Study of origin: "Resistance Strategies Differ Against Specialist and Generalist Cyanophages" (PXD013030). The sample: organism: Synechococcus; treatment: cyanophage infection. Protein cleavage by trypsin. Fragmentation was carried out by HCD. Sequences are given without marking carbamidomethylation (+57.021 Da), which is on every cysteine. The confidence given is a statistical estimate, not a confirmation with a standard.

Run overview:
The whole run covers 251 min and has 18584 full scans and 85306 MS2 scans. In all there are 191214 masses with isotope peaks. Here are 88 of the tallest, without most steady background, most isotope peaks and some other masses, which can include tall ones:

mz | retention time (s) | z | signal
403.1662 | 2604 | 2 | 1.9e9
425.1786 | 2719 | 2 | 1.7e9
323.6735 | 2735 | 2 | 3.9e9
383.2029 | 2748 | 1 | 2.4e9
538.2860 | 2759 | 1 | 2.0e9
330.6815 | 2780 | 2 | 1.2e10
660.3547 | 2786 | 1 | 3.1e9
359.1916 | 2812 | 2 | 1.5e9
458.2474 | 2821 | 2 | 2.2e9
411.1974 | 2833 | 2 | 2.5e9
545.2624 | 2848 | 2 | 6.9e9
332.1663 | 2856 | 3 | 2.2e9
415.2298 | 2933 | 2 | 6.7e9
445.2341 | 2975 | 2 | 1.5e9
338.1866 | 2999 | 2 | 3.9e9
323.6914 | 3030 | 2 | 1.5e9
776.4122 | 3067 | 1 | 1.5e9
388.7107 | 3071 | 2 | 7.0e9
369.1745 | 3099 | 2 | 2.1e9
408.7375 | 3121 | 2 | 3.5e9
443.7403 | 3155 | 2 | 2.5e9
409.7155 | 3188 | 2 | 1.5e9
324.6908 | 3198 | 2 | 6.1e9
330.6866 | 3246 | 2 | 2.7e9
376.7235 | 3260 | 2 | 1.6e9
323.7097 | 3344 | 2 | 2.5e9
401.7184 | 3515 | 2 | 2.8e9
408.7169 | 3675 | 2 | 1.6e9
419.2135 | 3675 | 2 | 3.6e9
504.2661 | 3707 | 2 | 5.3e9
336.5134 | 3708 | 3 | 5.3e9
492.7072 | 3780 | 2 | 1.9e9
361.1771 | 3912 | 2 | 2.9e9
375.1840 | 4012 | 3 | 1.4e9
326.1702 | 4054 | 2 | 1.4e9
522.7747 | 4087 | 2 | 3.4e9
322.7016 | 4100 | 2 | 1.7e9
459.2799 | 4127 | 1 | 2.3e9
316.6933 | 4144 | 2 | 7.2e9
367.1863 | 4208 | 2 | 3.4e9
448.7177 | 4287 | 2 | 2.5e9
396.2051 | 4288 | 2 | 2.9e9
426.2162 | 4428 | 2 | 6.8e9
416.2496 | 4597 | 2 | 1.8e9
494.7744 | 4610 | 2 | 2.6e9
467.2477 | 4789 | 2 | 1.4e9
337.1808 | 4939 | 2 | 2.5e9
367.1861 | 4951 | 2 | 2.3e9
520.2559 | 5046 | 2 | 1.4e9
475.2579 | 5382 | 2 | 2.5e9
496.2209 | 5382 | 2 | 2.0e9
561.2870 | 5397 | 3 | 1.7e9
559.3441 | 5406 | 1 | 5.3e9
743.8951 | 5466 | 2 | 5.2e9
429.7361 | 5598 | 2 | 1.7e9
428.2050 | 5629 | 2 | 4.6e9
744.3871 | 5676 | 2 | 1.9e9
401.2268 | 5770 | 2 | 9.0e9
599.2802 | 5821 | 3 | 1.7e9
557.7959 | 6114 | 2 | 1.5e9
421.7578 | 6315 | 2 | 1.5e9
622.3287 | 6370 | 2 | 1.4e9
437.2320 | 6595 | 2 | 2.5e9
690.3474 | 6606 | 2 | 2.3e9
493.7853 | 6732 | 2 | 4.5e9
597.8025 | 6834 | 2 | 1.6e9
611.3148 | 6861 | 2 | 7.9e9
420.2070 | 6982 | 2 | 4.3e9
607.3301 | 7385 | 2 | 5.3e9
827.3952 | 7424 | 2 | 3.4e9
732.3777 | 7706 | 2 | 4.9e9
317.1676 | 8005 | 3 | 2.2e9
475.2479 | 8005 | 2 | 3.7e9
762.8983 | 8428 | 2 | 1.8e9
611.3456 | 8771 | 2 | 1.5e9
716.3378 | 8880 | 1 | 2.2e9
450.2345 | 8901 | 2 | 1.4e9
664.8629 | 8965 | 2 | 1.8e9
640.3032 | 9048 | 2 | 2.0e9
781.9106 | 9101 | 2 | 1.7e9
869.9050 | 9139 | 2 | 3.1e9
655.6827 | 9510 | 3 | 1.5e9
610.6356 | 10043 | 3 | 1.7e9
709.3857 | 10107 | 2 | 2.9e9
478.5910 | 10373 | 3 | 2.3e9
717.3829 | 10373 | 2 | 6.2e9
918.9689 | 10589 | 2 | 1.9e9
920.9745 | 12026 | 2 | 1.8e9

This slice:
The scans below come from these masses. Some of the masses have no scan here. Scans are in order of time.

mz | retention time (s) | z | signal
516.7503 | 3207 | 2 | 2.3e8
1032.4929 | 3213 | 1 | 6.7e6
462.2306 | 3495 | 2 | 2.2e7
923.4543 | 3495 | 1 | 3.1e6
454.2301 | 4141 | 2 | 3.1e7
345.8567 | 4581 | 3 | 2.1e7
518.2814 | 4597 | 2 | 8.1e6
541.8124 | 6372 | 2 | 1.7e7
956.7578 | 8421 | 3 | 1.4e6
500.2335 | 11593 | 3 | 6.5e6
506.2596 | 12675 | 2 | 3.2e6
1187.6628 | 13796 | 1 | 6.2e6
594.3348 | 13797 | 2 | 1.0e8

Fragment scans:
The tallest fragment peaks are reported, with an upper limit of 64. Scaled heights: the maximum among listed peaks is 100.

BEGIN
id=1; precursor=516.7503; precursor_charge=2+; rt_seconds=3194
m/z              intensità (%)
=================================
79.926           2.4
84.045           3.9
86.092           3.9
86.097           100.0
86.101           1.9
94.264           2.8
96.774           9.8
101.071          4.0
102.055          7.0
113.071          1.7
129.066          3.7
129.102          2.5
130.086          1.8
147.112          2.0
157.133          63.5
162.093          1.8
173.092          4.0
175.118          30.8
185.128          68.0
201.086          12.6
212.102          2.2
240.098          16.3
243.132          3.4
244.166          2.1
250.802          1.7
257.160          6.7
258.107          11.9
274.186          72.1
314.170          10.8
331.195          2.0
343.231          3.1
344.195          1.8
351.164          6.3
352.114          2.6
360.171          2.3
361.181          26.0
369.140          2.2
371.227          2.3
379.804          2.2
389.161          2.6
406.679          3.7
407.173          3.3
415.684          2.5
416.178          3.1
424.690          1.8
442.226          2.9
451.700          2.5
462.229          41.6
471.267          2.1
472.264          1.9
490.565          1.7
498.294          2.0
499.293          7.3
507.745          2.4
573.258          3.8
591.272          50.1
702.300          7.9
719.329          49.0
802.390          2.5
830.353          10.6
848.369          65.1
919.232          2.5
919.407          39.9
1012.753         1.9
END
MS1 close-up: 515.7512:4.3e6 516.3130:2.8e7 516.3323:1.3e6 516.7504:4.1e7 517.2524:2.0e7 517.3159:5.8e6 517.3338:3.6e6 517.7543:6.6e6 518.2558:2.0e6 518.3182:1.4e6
Peak labels:
175.118 y1 +R
361.181 y3 +GE
462.229 y4 +T
591.272 y5 +E
719.329 y6 +Q
360.171 y6++
848.369 y7 +E
424.690 y7++
919.407 y8 +A
185.128 b2 +LA
314.170 b3 +E
442.226 b4 +Q
573.258 y5-H2O
702.300 y6-NH3
351.164 y6-H2O++
830.353 y7-H2O
415.684 y7-H2O++
416.178 y7-NH3++
157.133 a2
507.745 p-H2O++
173.092 int AE-CO
201.086 int AE
240.098 int EQ-H2O
258.107 int EQ
84.045 immonium E-H2O
86.097 immonium L/I
101.071 immonium Q
102.055 immonium E
Ranked matches:
1. LAEQETGER (prob. 99%)

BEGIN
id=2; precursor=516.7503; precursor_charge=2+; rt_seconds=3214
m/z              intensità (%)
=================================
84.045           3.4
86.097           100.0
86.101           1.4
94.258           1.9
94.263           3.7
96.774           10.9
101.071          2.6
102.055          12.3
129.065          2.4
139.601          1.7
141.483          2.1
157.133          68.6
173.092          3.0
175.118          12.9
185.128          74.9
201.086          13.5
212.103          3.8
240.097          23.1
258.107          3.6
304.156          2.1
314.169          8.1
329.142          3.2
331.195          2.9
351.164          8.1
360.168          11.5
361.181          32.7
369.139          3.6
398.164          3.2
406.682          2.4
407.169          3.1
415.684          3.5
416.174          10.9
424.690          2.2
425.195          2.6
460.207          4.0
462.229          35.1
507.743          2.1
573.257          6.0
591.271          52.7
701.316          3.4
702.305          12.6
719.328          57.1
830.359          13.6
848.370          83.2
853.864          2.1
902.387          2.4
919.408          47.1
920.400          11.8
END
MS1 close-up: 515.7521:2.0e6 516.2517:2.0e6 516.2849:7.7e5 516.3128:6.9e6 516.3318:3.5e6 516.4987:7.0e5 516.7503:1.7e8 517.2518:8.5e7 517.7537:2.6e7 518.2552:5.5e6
Same precursor as scan 1 and at about the same time. Shared peaks include scan 1's y3, y4, y5, y6, y6++, y7, y7++ and y8.
Peak labels:
175.118 y1 +R
361.181 y3 +GE
462.229 y4 +T
591.271 y5 +E
719.328 y6 +Q
360.168 y6++
848.370 y7 +E
424.690 y7++
919.408 y8 +A
460.207 y8++
185.128 b2 +LA
314.169 b3 +E
573.257 y5-H2O
701.316 y6-H2O
702.305 y6-NH3
351.164 y6-H2O++
830.359 y7-H2O
415.684 y7-H2O++
416.174 y7-NH3++
902.387 y8-NH3
157.133 a2
507.743 p-H2O++
173.092 int AE-CO
201.086 int AE
240.097 int EQ-H2O
258.107 int EQ
329.142 int AEQ
84.045 immonium E-H2O
86.097 immonium L/I
101.071 immonium Q
102.055 immonium E
Ranked matches:
1. LAEQETGER (prob. 99%)

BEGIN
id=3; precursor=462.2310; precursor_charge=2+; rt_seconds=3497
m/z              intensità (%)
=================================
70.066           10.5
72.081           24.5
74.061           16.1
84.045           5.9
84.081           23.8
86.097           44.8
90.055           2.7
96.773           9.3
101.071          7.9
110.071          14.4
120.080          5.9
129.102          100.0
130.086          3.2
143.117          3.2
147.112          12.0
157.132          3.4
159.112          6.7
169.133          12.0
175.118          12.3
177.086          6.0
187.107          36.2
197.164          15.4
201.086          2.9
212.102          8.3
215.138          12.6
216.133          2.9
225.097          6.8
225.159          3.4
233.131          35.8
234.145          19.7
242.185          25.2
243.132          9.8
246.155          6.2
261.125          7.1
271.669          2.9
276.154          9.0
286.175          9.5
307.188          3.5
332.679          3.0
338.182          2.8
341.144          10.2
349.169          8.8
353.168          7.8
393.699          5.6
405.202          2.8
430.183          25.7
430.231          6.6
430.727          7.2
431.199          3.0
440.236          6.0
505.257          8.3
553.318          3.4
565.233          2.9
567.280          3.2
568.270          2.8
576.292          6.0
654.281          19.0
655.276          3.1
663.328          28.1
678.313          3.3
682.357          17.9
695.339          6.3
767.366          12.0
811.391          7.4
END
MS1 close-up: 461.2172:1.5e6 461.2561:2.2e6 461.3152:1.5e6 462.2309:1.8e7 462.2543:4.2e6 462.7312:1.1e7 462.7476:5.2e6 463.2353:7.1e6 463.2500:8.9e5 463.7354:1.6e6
Peak labels:
147.112 y1 +K
234.145 y2 +S
349.169 y3 +D
505.257 y5 +GV
576.292 y6 +A
663.328 y7 +S
261.125 b2 +M[Oxidation]I
129.102 y1-H2O
130.086 y1-NH3
216.133 y2-H2O
430.231 y4-H2O
233.131 a2
72.081 immonium V
84.081 immonium K-NH3
86.097 immonium L/I
Ranked matches:
1. M[Oxidation]ISAGVDSK (prob. 90%)

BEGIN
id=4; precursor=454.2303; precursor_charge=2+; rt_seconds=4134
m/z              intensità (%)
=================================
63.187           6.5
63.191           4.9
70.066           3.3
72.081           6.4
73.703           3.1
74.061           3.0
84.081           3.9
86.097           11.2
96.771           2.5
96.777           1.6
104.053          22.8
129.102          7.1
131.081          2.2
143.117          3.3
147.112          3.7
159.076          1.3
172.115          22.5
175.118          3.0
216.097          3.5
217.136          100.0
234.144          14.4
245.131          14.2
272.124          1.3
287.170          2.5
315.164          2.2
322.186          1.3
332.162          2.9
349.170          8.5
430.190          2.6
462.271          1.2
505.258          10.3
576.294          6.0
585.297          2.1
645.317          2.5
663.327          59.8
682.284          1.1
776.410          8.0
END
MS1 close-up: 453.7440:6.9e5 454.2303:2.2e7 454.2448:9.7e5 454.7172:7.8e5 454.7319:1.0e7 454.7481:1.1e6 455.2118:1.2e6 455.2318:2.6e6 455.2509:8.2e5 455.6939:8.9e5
Against scan 3, this peptide measures about 16.00 Da lighter. Recurring here: that scan's y1, y2, y3, y5, y6 and y7. Shifted by that mass: scan 3's b2 to 245.131.
Peak labels:
147.112 y1 +K
234.144 y2 +S
349.170 y3 +D
505.258 y5 +GV
576.294 y6 +A
663.327 y7 +S
776.410 y8 +I
245.131 b2 +MI
332.162 b3 +S
129.102 y1-H2O
645.317 y7-H2O
217.136 a2
131.081 int SA-CO
159.076 int SA
216.097 int SAG
272.124 int GVD
315.164 int SAGV
72.081 immonium V
84.081 immonium K-NH3
86.097 immonium L/I
104.053 immonium M
Ranked matches:
1. MISAGVDSK (prob. 99%)

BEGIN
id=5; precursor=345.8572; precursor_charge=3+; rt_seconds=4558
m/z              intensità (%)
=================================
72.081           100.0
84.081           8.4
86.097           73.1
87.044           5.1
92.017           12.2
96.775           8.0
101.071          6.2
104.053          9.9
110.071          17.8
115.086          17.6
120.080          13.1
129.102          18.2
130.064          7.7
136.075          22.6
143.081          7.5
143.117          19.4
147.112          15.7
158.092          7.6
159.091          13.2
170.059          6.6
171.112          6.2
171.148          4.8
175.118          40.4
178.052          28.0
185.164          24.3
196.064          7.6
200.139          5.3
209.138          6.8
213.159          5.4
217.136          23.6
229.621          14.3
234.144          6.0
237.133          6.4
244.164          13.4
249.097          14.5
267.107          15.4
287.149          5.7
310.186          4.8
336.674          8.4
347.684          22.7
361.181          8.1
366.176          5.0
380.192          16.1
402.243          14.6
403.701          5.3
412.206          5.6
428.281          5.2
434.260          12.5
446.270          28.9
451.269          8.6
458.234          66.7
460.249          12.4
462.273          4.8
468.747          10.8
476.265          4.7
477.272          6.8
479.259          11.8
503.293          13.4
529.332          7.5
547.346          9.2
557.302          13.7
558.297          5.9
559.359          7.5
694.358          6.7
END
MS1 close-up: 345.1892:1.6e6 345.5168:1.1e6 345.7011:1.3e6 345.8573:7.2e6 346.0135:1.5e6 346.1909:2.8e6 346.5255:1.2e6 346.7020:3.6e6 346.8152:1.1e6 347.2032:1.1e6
Peak labels:
175.118 y1 +R
361.181 y3 +GE
458.234 y4 +P
229.621 y4++
557.302 y5 +V
694.358 y6 +H
347.684 y6++
412.206 y7++ +E
468.747 y8++ +L
213.159 b2 +VL
479.259 b4 +EH
158.092 y1-NH3
185.164 a2
209.138 int HV-CO
237.133 int HV
249.097 int EH-H2O
267.107 int EH
366.176 int EHV
380.192 int LEH
72.081 immonium V
86.097 immonium L/I
110.071 immonium H
Ranked matches:
1. VLEHVPGER (prob. 99%)

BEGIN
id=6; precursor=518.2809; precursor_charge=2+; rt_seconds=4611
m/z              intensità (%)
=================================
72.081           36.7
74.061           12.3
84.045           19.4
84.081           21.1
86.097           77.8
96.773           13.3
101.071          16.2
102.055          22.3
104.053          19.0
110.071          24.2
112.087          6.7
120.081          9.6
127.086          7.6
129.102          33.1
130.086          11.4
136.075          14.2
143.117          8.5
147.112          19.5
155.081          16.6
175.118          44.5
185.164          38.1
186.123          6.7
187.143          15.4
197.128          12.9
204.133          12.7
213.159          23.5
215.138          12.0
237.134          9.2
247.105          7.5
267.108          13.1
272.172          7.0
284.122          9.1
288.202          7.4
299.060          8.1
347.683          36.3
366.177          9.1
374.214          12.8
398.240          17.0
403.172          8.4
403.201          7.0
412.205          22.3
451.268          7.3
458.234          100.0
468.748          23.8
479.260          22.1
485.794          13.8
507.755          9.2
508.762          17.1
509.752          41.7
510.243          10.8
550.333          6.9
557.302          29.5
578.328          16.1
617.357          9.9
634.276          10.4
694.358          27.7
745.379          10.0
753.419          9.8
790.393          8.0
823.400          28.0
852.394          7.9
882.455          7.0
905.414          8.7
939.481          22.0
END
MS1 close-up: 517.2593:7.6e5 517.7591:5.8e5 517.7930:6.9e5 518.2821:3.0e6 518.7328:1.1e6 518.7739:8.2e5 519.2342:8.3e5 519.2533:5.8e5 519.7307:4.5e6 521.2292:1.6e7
The same neutral mass as scan 5, in a different charge state. The peaks in common include that scan's b4, y1, y4, y5, y6, y6++, y7++ and y8++.
Peak labels:
175.118 y1 +R
458.234 y4 +PGE
557.302 y5 +V
694.358 y6 +H
347.683 y6++
823.400 y7 +E
412.205 y7++
468.748 y8++ +L
213.159 b2 +VL
479.260 b4 +EH
578.328 b5 +V
403.201 y7-H2O++
185.164 a2
550.333 a5
127.086 int PG-CO
155.081 int PG
197.128 int VP
237.134 int HV
267.108 int EH
284.122 int PGE
366.177 int EHV
72.081 immonium V
84.045 immonium E-H2O
86.097 immonium L/I
102.055 immonium E
110.071 immonium H
112.087 immonium R-NH3
Ranked matches:
1. VLEHVPGER (prob. 99%)

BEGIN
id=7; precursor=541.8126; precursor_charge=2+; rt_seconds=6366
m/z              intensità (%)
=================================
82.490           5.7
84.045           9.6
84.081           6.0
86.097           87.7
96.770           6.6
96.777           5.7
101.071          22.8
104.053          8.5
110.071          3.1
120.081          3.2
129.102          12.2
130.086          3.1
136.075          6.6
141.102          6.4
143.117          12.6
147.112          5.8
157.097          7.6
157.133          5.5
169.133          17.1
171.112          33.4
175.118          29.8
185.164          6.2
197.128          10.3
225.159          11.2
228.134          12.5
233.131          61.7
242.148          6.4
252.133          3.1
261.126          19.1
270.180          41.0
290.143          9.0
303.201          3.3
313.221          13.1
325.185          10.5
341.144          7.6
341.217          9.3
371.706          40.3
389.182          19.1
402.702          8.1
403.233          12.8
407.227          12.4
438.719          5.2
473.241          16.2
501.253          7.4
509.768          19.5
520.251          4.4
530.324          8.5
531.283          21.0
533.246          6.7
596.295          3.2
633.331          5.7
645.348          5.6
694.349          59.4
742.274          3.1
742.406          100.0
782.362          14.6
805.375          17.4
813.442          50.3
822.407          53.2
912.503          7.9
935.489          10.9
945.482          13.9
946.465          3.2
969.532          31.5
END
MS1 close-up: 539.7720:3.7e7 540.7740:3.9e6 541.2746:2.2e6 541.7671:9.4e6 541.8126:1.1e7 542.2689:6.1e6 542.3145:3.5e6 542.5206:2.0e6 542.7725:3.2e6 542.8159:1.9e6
Peak labels:
147.112 y1 +K
303.201 y3 +GV
530.324 y5 +QV
645.348 y6 +D
742.406 y7 +P
371.706 y7++
813.442 y8 +A
407.227 y8++
912.503 y9 +V
969.532 y10 +G
171.112 b2 +IG
270.180 b3 +V
341.217 b4 +A
129.102 y1-H2O
130.086 y1-NH3
143.117 a2
313.221 a4
157.097 int GV
228.134 int QV
325.185 int GVAP
341.144 int PDQ
84.045 immonium Q-NH3
84.081 immonium K-NH3
86.097 immonium L/I
101.071 immonium Q
Ranked matches:
1. IGVAPDQVGVK (prob. 99%)
Further peaks fit a co-eluting peptide: M[Oxidation]LQYQIDR (2+, m/z 541.77): y1 175.118, b2 261.126, y2 290.143, b3 389.182, y4 531.283, y5 694.349, y6 822.407, y7 935.489

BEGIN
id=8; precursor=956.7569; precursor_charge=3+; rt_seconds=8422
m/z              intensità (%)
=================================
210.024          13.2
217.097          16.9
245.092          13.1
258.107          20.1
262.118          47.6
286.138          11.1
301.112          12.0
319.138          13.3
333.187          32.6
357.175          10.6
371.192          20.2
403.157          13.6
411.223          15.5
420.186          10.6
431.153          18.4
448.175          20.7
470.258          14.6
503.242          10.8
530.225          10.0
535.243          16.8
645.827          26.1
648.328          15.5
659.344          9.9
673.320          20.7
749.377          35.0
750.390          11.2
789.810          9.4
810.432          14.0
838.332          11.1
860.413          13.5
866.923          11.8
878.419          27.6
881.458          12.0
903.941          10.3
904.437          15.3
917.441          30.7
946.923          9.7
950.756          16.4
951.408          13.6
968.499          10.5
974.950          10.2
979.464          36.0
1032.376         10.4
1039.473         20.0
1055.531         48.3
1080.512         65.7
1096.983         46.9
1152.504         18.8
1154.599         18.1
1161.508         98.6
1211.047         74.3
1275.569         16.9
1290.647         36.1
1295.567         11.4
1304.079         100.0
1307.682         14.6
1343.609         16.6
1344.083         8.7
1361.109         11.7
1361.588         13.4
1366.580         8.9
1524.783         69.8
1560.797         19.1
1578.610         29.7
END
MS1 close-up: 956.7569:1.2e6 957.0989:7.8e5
Peak labels:
333.187 y3 +GTR
535.243 y5 +SD
648.328 y6 +L
749.377 y7 +T
878.419 y8 +E
979.464 y9 +T
1080.512 y10 +T
1290.647 y12 +PI
645.827 y12++
917.441 y16++
974.950 y17++ +D
1039.473 y18++ +E
1096.983 y19++ +D
1161.508 y20++ +E
1275.569 y22++ +EV
1304.079 y23++ +G
262.118 b2 +FN
319.138 b3 +G
1578.610 b13
789.810 b13++
838.332 b14++ +P
860.413 y8-H2O
1152.504 y20-H2O++
1295.567 y23-NH3++
245.092 b2-NH3
431.153 b4-NH3
530.225 b5-NH3
950.756 p-H2O+++
286.138 int GEV
301.112 int NGE
Ranked matches:
1. FNGEVEDEDEREEPITTETLSDGTR (prob. 99%)

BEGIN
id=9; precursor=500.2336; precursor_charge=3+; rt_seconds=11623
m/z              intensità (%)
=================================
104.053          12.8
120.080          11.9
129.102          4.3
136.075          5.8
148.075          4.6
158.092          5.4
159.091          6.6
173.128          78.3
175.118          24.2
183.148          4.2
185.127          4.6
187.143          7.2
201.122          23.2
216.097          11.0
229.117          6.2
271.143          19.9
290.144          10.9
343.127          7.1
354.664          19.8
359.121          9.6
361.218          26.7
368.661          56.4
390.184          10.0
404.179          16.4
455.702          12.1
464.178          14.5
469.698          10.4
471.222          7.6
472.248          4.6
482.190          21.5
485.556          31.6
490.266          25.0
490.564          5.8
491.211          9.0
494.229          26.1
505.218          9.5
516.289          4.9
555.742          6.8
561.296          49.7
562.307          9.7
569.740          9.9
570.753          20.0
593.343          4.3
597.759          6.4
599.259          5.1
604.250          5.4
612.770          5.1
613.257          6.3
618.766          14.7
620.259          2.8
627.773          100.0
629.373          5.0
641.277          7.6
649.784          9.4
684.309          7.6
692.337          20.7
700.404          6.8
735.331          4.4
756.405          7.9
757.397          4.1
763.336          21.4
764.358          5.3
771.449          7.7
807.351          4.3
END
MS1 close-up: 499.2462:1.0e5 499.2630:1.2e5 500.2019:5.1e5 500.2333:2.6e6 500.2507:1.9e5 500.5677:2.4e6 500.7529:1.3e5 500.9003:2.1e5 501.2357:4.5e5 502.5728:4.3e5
Peak labels:
175.118 y1 +R
692.337 y6
570.753 y10++
649.784 y12++ +GT
471.222 y13+++ +L
201.122 b2 +SL
807.351 b8
158.092 y1-NH3
641.277 y12-NH3++
173.128 a2
494.229 p-H2O+++
104.053 immonium M
Ranked matches:
1. SLGTPLEAM[Oxidation]AEAVR + a calcium ion in place of two protons (+37.947 Da) (site open) (prob. 35%)

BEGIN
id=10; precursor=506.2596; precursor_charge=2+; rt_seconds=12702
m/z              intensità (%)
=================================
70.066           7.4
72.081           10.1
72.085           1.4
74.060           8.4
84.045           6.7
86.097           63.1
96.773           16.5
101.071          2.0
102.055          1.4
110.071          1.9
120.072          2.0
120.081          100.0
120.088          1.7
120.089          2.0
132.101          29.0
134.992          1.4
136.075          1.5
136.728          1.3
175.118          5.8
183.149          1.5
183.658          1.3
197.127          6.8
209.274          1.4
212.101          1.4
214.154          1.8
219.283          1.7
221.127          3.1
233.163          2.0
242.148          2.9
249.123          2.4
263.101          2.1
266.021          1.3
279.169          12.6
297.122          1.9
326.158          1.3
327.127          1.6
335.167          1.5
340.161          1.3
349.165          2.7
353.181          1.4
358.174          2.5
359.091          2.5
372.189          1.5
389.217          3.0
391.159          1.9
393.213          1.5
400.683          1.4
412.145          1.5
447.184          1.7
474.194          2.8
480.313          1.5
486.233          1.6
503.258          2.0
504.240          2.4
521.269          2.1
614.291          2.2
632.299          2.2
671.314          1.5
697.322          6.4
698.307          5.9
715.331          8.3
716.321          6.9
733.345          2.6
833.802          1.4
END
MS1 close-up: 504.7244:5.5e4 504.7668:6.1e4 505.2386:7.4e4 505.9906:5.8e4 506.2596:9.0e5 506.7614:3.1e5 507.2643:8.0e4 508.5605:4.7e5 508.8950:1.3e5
Peak labels:
132.101 y1 +I
279.169 y2 +F
242.148 b2 +QL
389.217 b3 +F
504.240 b4 +D
632.299 b5 +Q
733.345 b6 +T
372.189 b3-NH3
486.233 b4-H2O
614.291 b5-H2O
715.331 b6-H2O
716.321 b6-NH3
101.071 a1
214.154 a2
221.127 int TF-CO
249.123 int TF
263.101 int FD
391.159 int FDQ
74.060 immonium T
84.045 immonium Q-NH3
86.097 immonium L/I
120.081 immonium F
Ranked matches:
1. QLFDQTFI (prob. 99%)

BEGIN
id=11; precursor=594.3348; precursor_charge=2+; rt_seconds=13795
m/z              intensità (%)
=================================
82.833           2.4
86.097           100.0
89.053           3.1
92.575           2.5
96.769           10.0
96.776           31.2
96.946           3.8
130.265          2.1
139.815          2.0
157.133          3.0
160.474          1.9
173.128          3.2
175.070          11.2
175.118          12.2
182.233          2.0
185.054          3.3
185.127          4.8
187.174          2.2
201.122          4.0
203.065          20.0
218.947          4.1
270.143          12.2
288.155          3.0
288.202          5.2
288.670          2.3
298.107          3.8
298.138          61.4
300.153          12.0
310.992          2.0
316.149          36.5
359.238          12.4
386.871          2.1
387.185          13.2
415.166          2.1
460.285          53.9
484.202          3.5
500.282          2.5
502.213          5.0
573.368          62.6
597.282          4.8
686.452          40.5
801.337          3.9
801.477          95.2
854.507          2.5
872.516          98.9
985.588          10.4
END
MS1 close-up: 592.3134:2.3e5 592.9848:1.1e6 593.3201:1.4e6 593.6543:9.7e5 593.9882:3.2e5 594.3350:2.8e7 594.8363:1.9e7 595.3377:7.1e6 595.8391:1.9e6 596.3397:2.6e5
Peak labels:
175.118 y1 +R
288.202 y2 +L
359.238 y3 +A
460.285 y4 +T
573.368 y5 +L
686.452 y6 +L
801.477 y7 +D
872.516 y8 +A
203.065 b2 +DS
316.149 b3 +L
387.185 b4 +A
502.213 b5 +D
854.507 y8-H2O
185.054 b2-H2O
298.138 b3-H2O
484.202 b5-H2O
597.282 b6-H2O
175.070 a2
288.155 a3
157.133 int LA-CO
173.128 int SL-CO
185.127 int LA
201.122 int SL
300.153 int LAD
86.097 immonium L/I
Ranked matches:
1. DSLADLLTALR (prob. 99%)

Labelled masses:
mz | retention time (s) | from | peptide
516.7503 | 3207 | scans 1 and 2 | LAEQETGER
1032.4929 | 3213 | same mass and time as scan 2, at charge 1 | LAEQETGER
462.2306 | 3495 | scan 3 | M[Oxidation]ISAGVDSK
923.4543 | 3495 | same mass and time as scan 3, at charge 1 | M[Oxidation]ISAGVDSK
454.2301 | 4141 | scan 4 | MISAGVDSK
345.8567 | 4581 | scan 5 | VLEHVPGER
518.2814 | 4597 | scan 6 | VLEHVPGER
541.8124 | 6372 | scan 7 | IGVAPDQVGVK
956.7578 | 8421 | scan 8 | FNGEVEDEDEREEPITTETLSDGTR
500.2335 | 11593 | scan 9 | SLGTPLEAM[Oxidation]AEAVR with a calcium ion in place of two protons (+37.947 Da); the site is not settled (only a guess)
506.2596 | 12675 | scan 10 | QLFDQTFI
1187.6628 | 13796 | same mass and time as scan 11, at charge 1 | DSLADLLTALR
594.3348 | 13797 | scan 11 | DSLADLLTALR